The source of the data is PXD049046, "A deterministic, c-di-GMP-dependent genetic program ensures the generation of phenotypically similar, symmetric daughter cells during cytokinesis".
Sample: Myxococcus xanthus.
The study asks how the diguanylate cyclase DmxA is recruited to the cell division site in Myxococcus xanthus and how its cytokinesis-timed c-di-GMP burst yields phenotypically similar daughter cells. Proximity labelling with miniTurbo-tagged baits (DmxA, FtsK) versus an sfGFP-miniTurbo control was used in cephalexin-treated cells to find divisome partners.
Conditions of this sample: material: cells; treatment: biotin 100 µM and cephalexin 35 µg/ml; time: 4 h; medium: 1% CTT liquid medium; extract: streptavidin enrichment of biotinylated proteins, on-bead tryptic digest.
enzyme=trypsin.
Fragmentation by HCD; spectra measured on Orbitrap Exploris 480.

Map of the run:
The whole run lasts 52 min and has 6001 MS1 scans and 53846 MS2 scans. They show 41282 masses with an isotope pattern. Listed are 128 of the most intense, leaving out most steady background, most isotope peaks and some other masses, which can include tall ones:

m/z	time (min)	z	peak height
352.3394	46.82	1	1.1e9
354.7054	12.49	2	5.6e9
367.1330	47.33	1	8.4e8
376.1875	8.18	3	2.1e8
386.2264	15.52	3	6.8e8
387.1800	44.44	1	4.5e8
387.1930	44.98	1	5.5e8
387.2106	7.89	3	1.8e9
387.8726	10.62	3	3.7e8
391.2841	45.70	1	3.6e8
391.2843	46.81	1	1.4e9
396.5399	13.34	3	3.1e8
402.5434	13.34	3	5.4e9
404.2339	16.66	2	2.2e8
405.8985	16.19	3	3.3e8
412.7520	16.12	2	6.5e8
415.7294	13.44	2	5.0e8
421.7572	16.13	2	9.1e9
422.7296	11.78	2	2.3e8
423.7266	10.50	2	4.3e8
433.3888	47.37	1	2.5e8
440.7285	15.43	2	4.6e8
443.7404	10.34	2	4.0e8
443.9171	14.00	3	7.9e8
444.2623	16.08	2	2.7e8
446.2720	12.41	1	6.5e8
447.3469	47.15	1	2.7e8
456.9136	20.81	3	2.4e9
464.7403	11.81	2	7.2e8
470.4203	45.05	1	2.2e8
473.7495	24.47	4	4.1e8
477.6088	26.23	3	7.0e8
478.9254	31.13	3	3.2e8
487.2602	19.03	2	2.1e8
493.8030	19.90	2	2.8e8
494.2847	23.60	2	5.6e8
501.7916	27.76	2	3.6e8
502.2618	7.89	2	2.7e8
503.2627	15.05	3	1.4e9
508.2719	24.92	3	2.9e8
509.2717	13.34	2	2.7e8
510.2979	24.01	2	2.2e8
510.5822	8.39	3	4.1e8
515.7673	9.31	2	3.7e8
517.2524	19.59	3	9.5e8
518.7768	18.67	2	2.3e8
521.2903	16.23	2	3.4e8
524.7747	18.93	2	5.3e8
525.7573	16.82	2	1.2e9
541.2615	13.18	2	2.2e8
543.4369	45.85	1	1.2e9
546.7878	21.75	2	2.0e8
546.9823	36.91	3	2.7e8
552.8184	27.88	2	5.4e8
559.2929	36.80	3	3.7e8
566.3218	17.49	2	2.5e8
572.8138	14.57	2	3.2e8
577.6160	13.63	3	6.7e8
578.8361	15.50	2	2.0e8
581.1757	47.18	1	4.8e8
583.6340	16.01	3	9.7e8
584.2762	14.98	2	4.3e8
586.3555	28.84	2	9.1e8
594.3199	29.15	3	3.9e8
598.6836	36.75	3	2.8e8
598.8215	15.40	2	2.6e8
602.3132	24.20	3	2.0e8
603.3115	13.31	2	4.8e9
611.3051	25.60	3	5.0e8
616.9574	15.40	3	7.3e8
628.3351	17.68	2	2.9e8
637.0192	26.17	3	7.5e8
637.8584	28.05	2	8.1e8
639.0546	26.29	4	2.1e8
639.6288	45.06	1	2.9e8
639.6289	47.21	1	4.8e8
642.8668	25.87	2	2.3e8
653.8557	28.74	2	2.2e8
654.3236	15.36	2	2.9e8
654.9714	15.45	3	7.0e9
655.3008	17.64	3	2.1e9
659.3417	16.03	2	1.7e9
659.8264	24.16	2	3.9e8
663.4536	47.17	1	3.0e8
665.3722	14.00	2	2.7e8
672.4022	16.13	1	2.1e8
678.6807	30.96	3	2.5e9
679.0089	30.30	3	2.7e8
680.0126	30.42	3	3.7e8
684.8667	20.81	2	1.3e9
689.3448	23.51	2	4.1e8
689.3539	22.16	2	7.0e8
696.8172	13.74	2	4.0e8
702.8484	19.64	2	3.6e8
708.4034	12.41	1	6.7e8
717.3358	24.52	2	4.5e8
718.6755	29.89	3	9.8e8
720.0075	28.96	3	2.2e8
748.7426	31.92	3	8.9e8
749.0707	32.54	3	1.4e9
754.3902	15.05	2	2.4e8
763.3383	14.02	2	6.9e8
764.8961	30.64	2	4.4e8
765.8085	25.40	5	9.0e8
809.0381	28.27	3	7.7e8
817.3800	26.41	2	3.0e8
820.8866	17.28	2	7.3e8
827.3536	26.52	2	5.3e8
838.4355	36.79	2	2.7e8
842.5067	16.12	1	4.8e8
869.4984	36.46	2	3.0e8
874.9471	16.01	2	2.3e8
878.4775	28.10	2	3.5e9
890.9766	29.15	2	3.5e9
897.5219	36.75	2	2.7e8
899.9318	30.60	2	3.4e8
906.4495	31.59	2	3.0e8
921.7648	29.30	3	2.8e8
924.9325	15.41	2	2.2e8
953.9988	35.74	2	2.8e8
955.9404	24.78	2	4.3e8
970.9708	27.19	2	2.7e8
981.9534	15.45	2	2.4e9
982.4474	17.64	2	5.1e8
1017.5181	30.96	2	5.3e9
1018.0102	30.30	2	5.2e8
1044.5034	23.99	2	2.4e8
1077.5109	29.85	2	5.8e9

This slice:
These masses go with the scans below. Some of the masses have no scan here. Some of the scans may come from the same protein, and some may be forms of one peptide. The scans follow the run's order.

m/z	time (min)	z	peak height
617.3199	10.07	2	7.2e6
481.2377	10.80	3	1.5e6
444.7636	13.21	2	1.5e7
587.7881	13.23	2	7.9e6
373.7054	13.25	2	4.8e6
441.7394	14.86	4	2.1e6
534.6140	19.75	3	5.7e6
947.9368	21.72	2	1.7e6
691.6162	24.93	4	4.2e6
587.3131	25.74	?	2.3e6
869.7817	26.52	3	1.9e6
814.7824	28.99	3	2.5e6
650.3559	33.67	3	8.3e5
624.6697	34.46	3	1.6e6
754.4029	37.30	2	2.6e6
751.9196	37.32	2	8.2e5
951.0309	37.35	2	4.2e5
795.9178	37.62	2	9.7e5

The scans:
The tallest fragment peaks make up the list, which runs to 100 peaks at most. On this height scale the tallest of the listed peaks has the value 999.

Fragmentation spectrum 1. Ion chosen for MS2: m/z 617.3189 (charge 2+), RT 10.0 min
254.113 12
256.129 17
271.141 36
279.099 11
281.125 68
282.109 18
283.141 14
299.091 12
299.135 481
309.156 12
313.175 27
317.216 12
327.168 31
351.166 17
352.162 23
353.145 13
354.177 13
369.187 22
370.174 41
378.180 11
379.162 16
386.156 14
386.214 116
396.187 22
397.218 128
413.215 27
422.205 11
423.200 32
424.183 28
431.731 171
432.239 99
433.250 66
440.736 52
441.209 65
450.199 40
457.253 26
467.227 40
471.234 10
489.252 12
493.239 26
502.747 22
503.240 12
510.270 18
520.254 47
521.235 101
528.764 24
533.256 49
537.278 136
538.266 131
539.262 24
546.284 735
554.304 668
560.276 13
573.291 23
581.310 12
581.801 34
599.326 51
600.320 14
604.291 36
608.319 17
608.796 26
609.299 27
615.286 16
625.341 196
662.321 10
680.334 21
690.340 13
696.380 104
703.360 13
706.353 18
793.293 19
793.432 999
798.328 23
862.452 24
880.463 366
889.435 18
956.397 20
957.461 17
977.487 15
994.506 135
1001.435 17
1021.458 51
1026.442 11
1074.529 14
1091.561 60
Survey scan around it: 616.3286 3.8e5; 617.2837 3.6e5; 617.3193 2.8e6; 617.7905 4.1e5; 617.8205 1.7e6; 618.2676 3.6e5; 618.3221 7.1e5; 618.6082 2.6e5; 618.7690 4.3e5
Match: APNSPAAAPAPGGR 99%
Fragment ions:
386.21,y4
457.25,y5
554.30,y6
625.34,y7
313.18,y7^2
696.38,y8
581.80,y13^2
283.14,b3
370.17,b4
467.23,b5
538.27,b6
609.30,b7
680.33,b8
369.19,y4-NH3
537.28,y6-NH3
573.29,y13-NH3^2
352.16,b4-H2O
353.15,b4-NH3
450.20,b5-NH3
520.25,b6-H2O
521.24,b6-NH3
662.32,b8-H2O
510.27,a6
608.32,precursor-H2O^2
256.13,internal-SPA
281.13,internal-PNS-H2O
299.14,internal-PNS
327.17,internal-SPAA
396.19,internal-PNSP

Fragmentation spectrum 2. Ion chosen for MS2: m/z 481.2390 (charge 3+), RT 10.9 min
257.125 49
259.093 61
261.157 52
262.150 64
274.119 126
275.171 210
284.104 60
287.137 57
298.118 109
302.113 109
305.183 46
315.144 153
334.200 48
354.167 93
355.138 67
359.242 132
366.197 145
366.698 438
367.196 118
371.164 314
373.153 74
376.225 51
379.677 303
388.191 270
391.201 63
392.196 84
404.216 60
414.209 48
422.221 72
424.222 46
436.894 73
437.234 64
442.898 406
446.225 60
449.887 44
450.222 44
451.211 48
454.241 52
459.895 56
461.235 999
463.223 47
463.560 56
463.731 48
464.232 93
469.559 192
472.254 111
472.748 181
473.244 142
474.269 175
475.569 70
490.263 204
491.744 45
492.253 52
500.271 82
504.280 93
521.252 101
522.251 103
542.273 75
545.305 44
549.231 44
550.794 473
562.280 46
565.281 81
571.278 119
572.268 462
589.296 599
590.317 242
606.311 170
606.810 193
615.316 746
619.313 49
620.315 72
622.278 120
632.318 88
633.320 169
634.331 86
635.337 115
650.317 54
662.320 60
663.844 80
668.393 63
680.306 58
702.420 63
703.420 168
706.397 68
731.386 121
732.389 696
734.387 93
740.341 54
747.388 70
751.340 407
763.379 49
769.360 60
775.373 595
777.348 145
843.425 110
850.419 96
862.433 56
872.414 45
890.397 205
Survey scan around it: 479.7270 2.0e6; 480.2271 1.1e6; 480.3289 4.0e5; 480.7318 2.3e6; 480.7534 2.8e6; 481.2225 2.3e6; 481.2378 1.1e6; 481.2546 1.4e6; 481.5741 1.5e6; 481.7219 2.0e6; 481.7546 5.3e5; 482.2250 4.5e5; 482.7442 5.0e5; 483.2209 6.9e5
Match: DPETRPNSADALR 99%
Fragment ions:
359.24,y3
474.27,y4
545.31,y5
422.22,y8^2
500.27,y9^2
550.79,y10^2
615.32,y11^2
663.84,y12^2
442.90,y12^3
606.31,y11-H2O^2
475.57,precursor-NH3^3
606.81,y11-H2O^2 13C
Apparently also in the isolation window: ADWQGEGAK, charge 2, m/z 481.22; its peaks: y3 275.17, b3 373.15, y4 404.22, y5 461.24, y6 589.30, y7 775.37, y8 890.40

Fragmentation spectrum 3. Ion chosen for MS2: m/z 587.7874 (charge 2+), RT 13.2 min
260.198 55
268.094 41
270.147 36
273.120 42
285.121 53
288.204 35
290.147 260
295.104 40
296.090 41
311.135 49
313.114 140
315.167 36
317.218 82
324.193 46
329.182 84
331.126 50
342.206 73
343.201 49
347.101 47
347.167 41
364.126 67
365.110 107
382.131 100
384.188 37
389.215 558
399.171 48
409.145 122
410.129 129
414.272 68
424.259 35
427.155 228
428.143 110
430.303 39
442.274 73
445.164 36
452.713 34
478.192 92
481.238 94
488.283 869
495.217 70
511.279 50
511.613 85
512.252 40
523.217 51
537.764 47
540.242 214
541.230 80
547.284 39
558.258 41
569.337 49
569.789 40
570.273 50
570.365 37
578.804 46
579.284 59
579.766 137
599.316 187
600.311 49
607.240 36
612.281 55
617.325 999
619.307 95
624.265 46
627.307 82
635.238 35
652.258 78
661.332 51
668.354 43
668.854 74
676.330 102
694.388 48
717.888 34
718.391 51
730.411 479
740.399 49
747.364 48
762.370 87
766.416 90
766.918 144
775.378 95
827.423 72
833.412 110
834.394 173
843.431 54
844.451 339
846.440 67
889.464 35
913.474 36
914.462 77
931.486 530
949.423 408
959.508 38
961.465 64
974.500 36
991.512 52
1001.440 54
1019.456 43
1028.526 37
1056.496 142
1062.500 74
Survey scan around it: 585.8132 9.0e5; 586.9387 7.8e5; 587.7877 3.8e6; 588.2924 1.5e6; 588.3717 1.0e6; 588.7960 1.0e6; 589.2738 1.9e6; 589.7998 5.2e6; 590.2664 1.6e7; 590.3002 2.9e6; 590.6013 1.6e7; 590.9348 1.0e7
Match: ENSNLEVVDR 99%
Fragment ions:
290.15,y2
389.22,y3
488.28,y4
617.33,y5
730.41,y6
844.45,y7
931.49,y8
331.13,b3
445.16,b4
558.26,b5
273.12,y2-NH3
599.32,y5-H2O
827.42,y7-NH3
913.47,y8-H2O
914.46,y8-NH3
313.11,b3-H2O
427.16,b4-H2O
428.14,b4-NH3
540.24,b5-H2O
541.23,b5-NH3
315.17,internal-SNL

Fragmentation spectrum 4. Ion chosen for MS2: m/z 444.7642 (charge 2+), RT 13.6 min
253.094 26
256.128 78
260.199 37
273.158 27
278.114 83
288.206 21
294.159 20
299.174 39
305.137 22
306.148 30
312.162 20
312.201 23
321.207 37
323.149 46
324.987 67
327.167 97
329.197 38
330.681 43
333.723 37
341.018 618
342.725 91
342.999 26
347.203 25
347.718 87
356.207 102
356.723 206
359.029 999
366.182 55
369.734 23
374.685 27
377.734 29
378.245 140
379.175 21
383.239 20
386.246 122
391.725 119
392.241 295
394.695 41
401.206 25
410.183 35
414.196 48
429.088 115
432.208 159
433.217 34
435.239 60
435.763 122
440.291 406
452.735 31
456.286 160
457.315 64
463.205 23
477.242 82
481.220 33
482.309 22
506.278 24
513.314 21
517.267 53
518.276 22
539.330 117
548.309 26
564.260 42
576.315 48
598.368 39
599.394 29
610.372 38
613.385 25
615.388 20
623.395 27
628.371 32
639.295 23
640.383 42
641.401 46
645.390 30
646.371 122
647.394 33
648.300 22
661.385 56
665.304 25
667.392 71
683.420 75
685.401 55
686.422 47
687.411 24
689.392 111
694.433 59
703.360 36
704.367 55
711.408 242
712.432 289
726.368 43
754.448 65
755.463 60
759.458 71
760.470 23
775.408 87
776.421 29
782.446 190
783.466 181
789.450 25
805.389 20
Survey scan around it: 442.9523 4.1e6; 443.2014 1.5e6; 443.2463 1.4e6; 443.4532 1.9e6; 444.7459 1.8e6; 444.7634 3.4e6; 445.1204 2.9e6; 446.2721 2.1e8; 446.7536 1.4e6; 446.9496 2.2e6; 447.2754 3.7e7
Match: QVLVTSGGK 35%
Fragment ions:
548.31,y6
661.39,y7
760.47,y8
440.29,b4
628.37,b6
685.40,b7
432.21,y5-NH3
610.37,b6-H2O
667.39,b7-H2O
435.76,precursor-H2O^2

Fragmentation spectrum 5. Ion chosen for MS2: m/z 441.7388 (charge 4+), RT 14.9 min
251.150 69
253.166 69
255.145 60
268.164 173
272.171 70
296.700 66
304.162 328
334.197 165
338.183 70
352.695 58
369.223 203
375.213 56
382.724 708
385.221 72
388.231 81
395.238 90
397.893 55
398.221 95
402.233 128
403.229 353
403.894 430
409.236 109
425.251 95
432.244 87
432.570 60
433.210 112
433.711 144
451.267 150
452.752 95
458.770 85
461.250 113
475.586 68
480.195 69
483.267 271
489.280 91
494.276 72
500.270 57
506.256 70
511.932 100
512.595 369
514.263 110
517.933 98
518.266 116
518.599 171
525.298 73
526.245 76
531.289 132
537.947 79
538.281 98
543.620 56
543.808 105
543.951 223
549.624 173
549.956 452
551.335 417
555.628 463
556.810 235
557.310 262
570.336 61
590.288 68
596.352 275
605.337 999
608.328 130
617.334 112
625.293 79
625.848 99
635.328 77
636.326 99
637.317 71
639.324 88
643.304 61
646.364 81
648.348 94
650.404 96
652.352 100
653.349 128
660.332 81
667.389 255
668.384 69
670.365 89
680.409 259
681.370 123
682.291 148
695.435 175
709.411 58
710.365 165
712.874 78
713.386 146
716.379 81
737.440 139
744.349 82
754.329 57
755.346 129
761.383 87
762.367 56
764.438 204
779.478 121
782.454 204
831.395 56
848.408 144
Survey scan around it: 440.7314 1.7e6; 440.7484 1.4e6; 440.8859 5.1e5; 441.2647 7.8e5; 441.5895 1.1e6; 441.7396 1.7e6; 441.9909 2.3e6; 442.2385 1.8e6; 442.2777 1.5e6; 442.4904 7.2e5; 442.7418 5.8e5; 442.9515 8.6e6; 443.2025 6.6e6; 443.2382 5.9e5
Match: VLRPELAHSTEQVER 99%
Fragment ions:
304.16,y2
403.23,y3
531.29,y4
660.33,y5
761.38,y6
848.41,y7
517.93,y13^3
555.63,y14^3
779.48,b7
458.77,b8^2
617.33,b11^2
681.37,b12^2
385.22,y3-H2O
514.26,y4-NH3
643.30,y5-NH3
744.35,y6-NH3
831.40,y7-NH3
543.81,b10-H2O^2
608.33,b11-H2O^2
518.27,y13^3 13C
518.60,y13^3 13C2
Apparently also in the isolation window: VSVINPPR, charge 2, m/z 441.26; its peaks: y2 272.17, y3 369.22, y4 483.27, y5 596.35, y7 782.45

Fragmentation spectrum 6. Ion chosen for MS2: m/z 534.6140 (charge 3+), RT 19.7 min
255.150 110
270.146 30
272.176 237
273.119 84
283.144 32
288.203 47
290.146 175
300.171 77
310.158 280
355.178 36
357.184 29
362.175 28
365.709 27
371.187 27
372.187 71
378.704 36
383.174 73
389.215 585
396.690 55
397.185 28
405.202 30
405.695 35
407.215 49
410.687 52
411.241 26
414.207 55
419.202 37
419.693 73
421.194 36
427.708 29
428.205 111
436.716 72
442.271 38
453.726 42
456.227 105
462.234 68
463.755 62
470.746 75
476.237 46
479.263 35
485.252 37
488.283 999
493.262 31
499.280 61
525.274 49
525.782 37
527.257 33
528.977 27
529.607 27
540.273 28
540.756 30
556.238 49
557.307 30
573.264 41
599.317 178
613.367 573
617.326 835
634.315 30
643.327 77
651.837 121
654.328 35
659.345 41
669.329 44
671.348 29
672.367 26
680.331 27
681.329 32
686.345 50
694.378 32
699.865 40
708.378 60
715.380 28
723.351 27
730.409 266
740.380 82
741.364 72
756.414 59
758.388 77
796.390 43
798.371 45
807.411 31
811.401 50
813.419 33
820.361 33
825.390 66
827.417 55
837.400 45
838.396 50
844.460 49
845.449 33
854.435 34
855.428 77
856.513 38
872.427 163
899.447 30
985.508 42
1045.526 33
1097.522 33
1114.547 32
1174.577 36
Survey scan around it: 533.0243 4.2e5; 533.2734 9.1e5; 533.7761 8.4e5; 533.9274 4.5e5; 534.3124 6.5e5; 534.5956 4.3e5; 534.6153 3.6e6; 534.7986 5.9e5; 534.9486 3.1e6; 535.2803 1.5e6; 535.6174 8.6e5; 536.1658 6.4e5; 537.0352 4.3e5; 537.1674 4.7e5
Compared with scan 3, the neutral mass is about 427.26 Da heavier. The peaks in common include scan 3's y2, y3, y4, y5, y6 and y7. Shifted by that mass: scan 3's b3 to 758.39 (b6 here), b4 to 872.43 (b7 here), b5 to 985.51 (b8 here).
Match: WLKENSNLEVVDR 99%
Fragment ions:
290.15,y2
389.22,y3
488.28,y4
617.33,y5
730.41,y6
365.71,y6^2
844.46,y7
1045.53,y9
1174.58,y10
651.84,y11^2
708.38,y12^2
300.17,b2
557.31,b4
671.35,b5
758.39,b6
872.43,b7
436.72,b7^2
985.51,b8
493.26,b8^2
1114.55,b9
273.12,y2-NH3
372.19,y3-NH3
599.32,y5-H2O
643.33,y11-NH3^2
699.87,y12-NH3^2
411.24,b3-NH3
654.33,b5-NH3
740.38,b6-H2O
741.36,b6-NH3
427.71,b7-H2O^2
428.21,b7-NH3^2
1097.52,b9-NH3
272.18,a2

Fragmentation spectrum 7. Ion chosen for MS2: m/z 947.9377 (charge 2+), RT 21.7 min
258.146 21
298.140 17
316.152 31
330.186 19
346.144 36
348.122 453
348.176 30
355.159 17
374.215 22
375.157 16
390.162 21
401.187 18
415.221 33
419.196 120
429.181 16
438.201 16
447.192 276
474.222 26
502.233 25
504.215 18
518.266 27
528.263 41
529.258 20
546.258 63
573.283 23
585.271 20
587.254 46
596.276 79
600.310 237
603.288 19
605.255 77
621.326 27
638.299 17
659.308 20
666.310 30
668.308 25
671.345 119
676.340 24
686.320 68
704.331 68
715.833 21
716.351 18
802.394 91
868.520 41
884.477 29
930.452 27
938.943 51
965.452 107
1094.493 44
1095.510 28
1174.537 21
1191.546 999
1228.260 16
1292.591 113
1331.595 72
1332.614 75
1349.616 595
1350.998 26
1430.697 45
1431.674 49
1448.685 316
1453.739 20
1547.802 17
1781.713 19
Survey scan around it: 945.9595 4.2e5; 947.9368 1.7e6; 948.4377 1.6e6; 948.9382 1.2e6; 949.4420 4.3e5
Match: TDMVVGTPEYMAPEQAR 99%
Fragment ions:
374.22,y3
600.31,y5
671.35,y6
802.39,y7
965.45,y8
1094.49,y9
1191.55,y10
596.28,y10^2
1292.59,y11
1349.62,y12
1448.69,y13
348.12,b3
447.19,b4
546.26,b5
603.29,b6
704.33,b7
474.22,y8-H2O^2
1331.60,y12-H2O
666.31,y12-H2O^2
1431.67,y13-NH3
715.83,y13-H2O^2
429.18,b4-H2O
585.27,b6-H2O
686.32,b7-H2O
419.20,a4
518.27,a5
938.94,precursor-H2O^2
258.15,internal-VGT
298.14,internal-APE
330.19,internal-MVV
346.14,internal-DMV
355.16,internal-PEQ

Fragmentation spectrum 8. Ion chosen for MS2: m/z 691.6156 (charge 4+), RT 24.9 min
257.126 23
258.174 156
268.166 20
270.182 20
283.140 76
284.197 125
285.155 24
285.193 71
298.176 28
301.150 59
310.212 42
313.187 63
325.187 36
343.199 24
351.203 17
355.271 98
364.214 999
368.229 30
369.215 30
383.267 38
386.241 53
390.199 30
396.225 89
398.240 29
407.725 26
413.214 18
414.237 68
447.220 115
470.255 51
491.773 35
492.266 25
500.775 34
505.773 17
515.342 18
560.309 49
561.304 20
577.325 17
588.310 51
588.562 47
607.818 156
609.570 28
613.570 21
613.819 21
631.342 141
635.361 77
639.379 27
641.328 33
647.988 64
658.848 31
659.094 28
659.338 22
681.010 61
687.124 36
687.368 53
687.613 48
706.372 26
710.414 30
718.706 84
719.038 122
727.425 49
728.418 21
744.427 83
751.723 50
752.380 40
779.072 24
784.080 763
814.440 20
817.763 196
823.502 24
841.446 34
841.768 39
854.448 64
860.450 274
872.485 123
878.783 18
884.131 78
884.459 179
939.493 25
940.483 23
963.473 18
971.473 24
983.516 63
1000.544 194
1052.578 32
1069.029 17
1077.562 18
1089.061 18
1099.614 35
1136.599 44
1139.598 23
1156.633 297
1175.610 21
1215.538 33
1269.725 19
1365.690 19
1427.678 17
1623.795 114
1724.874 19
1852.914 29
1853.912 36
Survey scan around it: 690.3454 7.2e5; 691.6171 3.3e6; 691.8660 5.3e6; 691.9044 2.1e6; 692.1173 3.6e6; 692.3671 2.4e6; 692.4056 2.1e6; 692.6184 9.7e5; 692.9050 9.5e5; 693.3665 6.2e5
Match: LAGATPVIVPTREEDGFAPDPDAIRR 99%
Fragment ions:
515.34,y4
258.17,y4^2
727.43,y6
364.21,y6^2
939.49,y8
470.26,y8^2
505.77,y9^2
607.82,y11^2
971.47,y17^2
647.99,y17^3
681.01,y18^3
1077.56,y19^2
718.71,y19^3
751.72,y20^3
1175.61,y21^2
784.08,y21^3
817.76,y22^3
841.45,y23^3
860.45,y24^3
884.13,y25^3
313.19,b4
414.24,b5
413.21,y7-NH3^2
1139.60,y10-H2O
1069.03,y19-NH3^2
396.23,b5-H2O
285.19,a4
386.24,a5
687.12,precursor-H2O^4
687.37,precursor-NH3^4
298.18,internal-TPV
301.15,internal-AGAT
310.21,internal-PVI
369.22,internal-ATPV
687.61,precursor-NH3^4 13C
719.04,y19^3 13C
884.46,y25^3 13C
Apparently also in the isolation window: ILGVQQIAIGGADK, charge 2, m/z 691.90; its peaks: b3 284.20, b4 383.27, y4 390.20, y5 447.22, y6 560.31, y7 631.34, y8 744.43, b8 823.50, y9 872.49, y10 1000.54, y11 1099.61, y12 1156.63, y13 1269.73

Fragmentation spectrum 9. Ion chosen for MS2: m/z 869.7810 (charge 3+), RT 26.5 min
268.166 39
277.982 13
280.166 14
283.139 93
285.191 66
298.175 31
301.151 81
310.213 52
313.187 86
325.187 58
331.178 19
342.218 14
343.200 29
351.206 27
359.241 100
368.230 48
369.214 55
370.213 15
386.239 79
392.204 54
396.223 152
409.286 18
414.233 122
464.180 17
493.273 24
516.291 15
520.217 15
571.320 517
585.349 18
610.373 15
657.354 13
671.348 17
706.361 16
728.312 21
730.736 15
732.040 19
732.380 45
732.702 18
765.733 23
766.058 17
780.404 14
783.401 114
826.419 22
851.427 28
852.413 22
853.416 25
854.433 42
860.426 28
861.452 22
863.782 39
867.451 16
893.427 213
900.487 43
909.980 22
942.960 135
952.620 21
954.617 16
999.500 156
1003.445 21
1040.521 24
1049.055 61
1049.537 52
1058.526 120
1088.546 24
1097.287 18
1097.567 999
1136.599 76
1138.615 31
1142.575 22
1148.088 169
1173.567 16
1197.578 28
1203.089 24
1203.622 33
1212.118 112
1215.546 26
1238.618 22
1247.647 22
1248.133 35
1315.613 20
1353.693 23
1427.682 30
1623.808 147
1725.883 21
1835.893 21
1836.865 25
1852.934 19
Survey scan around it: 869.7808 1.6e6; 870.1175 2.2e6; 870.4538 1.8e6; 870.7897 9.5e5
Relative to scan 8, this peptide measures about 156.11 Da lighter. Shared peaks include that scan's b4 and b5. Shifted by that mass, divided by the ion's charge: that scan's y6 to 571.32 (y5 here), y8^2 to 392.20 (y7^2 here), y17^2 to 893.43 (y16^2 here), y19^2 to 999.50 (y18^2 here), y21^2 to 1097.57 (y20^2 here).
Match: LAGATPVIVPTREEDGFAPDPDAIR 99%
Fragment ions:
359.24,y3
571.32,y5
783.40,y7
392.20,y7^2
854.43,y8
1058.53,y10
1173.57,y11
893.43,y16^2
942.96,y17^2
999.50,y18^2
1097.57,y20^2
1148.09,y21^2
1212.12,y23^2
1247.65,y24^2
313.19,b4
414.23,b5
342.22,y3-NH3
1040.52,y10-H2O
1088.55,y20-H2O^2
1238.62,y24-H2O^2
396.22,b5-H2O
493.27,b6-H2O
285.19,a4
386.24,a5
863.78,precursor-H2O^3
280.17,internal-TPV-H2O
298.18,internal-TPV
301.15,internal-AGAT
310.21,internal-PVI
369.21,internal-ATPV

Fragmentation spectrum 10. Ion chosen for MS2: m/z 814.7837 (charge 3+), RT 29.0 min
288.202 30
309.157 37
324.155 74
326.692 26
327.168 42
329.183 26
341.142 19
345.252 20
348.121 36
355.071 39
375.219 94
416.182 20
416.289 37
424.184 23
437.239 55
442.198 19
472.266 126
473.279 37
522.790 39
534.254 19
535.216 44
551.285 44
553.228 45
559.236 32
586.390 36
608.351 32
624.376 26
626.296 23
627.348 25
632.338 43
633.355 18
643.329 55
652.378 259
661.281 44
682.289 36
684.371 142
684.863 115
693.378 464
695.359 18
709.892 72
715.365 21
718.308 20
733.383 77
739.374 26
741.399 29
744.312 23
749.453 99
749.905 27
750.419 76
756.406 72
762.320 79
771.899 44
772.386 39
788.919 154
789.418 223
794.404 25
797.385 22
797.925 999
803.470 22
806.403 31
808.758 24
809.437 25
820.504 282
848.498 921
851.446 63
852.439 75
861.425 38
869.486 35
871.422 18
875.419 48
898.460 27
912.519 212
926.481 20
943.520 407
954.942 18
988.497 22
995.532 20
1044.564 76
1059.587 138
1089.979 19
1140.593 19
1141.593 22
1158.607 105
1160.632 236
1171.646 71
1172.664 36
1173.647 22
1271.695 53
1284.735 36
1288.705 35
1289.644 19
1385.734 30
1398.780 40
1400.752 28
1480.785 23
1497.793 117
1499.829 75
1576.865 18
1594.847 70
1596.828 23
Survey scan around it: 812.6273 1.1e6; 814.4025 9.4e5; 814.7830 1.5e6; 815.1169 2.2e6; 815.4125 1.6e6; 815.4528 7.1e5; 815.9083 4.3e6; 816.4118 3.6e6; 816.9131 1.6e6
Match: RPTTPVPVPPELNTPLTSQELR 99%
Fragment ions:
288.20,y2
632.34,y5
733.38,y6
943.52,y8
472.27,y8^2
1044.56,y9
522.79,y9^2
1158.61,y10
1271.70,y11
1400.75,y12
1497.79,y13
1594.85,y14
797.93,y14^2
652.38,b6
326.69,b6^2
375.22,b7^2
848.50,b8
473.28,b9^2
1171.65,b11
1284.74,b12
1398.78,b13
1499.83,b14
750.42,b14^2
715.37,y6-H2O
1140.59,y10-H2O
1141.59,y10-NH3
627.35,y11-H2O^2
788.92,y14-H2O^2
789.42,y14-NH3^2
820.50,a8
324.16,internal-PPE
329.18,internal-LNT
437.24,internal-PPEL
551.29,internal-PPELN

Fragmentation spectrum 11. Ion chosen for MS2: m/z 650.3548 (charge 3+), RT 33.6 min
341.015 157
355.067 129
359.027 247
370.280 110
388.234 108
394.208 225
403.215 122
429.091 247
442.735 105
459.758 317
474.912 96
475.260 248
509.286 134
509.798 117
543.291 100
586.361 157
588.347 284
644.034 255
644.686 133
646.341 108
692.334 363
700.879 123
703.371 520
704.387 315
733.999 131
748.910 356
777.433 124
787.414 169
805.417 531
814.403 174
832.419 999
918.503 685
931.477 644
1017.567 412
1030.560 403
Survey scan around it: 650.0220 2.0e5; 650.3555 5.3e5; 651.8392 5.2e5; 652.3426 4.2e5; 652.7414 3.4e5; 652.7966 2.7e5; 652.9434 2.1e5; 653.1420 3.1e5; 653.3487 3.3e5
Match: HPEVQTLLVVEDLSNVR selected as M+1 99%
Fragment ions:
388.23,y3
475.26,y4
588.35,y5
703.37,y6
832.42,y7
931.48,y8
1030.56,y9
692.33,b6
805.42,b7
403.22,b7^2
918.50,b8
459.76,b8^2
1017.57,b9
509.29,b9^2
814.40,y7-H2O
787.41,b7-H2O
394.21,b7-H2O^2

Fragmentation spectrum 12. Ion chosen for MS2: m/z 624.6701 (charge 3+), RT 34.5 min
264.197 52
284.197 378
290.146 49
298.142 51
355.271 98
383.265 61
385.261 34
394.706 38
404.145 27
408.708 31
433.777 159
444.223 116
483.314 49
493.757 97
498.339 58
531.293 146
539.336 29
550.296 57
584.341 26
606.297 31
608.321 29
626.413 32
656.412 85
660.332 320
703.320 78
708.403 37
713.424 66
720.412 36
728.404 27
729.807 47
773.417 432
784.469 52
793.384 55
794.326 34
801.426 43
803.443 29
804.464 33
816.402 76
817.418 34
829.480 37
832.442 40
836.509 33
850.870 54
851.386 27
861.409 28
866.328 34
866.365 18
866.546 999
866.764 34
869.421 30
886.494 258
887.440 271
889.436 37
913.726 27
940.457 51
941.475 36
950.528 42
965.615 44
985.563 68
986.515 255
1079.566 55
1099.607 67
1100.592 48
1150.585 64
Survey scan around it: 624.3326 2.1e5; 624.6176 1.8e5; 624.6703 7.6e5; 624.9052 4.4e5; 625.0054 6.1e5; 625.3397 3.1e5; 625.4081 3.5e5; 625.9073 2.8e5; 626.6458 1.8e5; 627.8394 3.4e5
Match: EHPQGPGIAVIIEQIDR 99%
Fragment ions:
290.15,y2
531.29,y4
660.33,y5
773.42,y6
886.49,y7
985.56,y8
803.44,y15^2
703.32,b7
816.40,b8
408.71,b8^2
887.44,b9
444.22,b9^2
986.52,b10
493.76,b10^2
1099.61,b11
550.30,b11^2
869.42,b9-H2O
Apparently also in the isolation window: LAVVPISLPALR, charge 2, m/z 624.91; its peaks: b3 284.20, b4 383.27, y6 656.41, y8 866.55, y9 965.62

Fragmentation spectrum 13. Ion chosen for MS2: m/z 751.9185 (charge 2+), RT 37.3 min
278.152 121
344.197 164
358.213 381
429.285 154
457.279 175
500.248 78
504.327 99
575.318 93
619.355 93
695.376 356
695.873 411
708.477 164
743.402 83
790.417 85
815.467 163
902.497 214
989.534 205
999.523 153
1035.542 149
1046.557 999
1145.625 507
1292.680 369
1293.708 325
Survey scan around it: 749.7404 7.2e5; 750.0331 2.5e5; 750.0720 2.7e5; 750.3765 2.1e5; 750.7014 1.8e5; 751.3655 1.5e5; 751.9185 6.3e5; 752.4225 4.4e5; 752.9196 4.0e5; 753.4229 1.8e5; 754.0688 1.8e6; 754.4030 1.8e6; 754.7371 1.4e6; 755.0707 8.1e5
Match: LPFVGSSPVDLLMK 99%
Fragment ions:
278.15,y2
504.33,y4
619.36,y5
815.47,y7
902.50,y8
989.53,y9
1046.56,y10
1145.63,y11
1292.68,y12
695.38,y13^2
358.21,b3
457.28,b4
999.52,b10
429.29,a4
743.40,precursor-NH3^2
344.20,internal-PFV
695.87,y13^2 13C

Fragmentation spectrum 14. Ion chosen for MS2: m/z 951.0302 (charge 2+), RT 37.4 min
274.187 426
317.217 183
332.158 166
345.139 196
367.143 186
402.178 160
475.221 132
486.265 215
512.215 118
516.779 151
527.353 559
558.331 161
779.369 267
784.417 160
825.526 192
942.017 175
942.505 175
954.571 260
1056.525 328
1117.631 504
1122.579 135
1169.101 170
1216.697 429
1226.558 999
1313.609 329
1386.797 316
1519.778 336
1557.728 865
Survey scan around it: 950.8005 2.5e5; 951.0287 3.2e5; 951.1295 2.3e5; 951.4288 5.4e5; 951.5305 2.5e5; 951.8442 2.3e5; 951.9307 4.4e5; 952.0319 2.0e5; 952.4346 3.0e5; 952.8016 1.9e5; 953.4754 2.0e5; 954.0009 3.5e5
Match: IGVGGMGLVYEGIQPLIGK 90%
Fragment ions:
317.22,y3
527.35,y5
825.53,y8
954.57,y9
1117.63,y10
1216.70,y11
1386.80,y13
942.02,precursor-H2O^2
942.51,precursor-NH3^2
Apparently also in the isolation window: NETPFSPSMFMFPDVR, charge 2, m/z 951.42; its peaks: y2 274.19, b3 345.14, y4 486.27, y11 1313.61, y13 1557.73

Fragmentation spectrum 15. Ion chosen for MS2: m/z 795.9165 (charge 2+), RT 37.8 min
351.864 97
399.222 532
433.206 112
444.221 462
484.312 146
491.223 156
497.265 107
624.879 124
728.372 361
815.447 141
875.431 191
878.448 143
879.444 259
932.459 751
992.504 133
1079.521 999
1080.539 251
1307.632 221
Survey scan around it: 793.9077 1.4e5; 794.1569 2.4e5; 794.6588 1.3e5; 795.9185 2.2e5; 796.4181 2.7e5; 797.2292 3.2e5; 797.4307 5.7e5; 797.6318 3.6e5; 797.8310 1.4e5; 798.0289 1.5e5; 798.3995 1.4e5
Match: GIIDIFGFGQVPDGR 99%
Fragment ions:
444.22,y4
728.37,y7
875.43,y8
932.46,y9
1079.52,y10
1307.63,y12
399.22,b4
433.21,internal-DIFG

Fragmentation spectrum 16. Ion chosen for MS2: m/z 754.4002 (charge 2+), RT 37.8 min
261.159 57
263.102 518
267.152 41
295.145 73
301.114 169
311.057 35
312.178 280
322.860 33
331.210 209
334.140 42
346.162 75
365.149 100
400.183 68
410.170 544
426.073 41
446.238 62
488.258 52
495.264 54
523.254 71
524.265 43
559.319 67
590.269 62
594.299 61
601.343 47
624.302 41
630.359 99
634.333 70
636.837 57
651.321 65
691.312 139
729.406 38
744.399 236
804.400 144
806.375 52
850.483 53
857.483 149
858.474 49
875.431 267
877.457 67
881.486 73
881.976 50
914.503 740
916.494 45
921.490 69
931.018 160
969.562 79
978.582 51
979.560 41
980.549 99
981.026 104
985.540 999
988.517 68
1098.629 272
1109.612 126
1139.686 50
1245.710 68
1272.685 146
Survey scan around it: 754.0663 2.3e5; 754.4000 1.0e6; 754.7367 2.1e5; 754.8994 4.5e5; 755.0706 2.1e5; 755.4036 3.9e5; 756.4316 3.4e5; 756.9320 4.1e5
Match: DFFIAGLNALDGVR 99%
Fragment ions:
331.21,y3
446.24,y4
559.32,y5
630.36,y6
744.40,y7
857.48,y8
914.50,y9
985.54,y10
1098.63,y11
263.10,b2
410.17,b3
523.25,b4
594.30,b5
651.32,b6
261.16,internal-FI
295.15,internal-FF
Apparently also in the isolation window: DGQVVIRPIMYIALTYDHR, charge 3, m/z 754.07; its peaks: b3 301.11, y2 312.18, b4 400.18, y4 590.27, y5 691.31, y6 804.40, y7 875.43, y8 988.52, b10 1109.61

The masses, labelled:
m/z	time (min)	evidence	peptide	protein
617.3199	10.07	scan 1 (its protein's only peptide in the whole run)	APNSPAAAPAPGGR	Thioredoxin (A0AAE6KWU0) (rests on one peptide)
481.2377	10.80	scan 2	DPETRPNSADALR	pkn9
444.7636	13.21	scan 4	QVLVTSGGK (only a guess)	Aminotransferase (A0A7Y4MUB7), if the peptide is right
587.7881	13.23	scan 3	ENSNLEVVDR	Uncharacterized protein (A0A4Y6CM74)
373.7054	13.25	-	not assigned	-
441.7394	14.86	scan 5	VLRPELAHSTEQVER	pkn9
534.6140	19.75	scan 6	WLKENSNLEVVDR	Uncharacterized protein (A0A4Y6CM74)
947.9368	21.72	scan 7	TDMVVGTPEYMAPEQAR	pkn9
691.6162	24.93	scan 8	LAGATPVIVPTREEDGFAPDPDAIRR	Aminotransferase (A0A7Y4MUB7)
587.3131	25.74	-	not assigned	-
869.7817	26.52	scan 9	LAGATPVIVPTREEDGFAPDPDAIR	Aminotransferase (A0A7Y4MUB7)
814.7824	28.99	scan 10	RPTTPVPVPPELNTPLTSQELR	pkn9
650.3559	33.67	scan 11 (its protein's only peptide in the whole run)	HPEVQTLLVVEDLSNVR selected as M+1	histidine kinase (A0A7Y4MQ98) (rests on one peptide)
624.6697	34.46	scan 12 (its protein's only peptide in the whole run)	EHPQGPGIAVIIEQIDR	histidine kinase (A0A7Y4MQ98) (rests on one peptide)
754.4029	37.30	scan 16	DFFIAGLNALDGVR	Aminotransferase (A0A7Y4MUB7)
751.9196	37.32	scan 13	LPFVGSSPVDLLMK	pkn9
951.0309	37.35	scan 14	IGVGGMGLVYEGIQPLIGK	pkn9
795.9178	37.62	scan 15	GIIDIFGFGQVPDGR	pkn9

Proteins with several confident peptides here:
- Scans 2, 5, 7, 10, 13, 14 and 15: 7 peptides of non-specific serine/threonine protein kinase (pkn9, Q9XBP3). These scans cover residues 74-92, 98-112, 127-141, 233-249, 274-287, 318-330 and 368-389 of its 589 residues.
- Scans 3 and 6: 2 peptides of Uncharacterized protein (BHS09_29400, A0A4Y6CM74). These scans cover residues 30-42 of its 65 residues.
- Scans 8, 9 and 16: 3 peptides of Aminotransferase (HNV28_29735, A0A7Y4MUB7). These scans cover residues 133-158 and 300-313 of its 396 residues. Scan 4 may belong here too.
- Scans 11 and 12: 2 peptides of histidine kinase (HNV28_08010, A0A7Y4MQ98). These scans cover residues 444-460 and 507-523 of its 703 residues.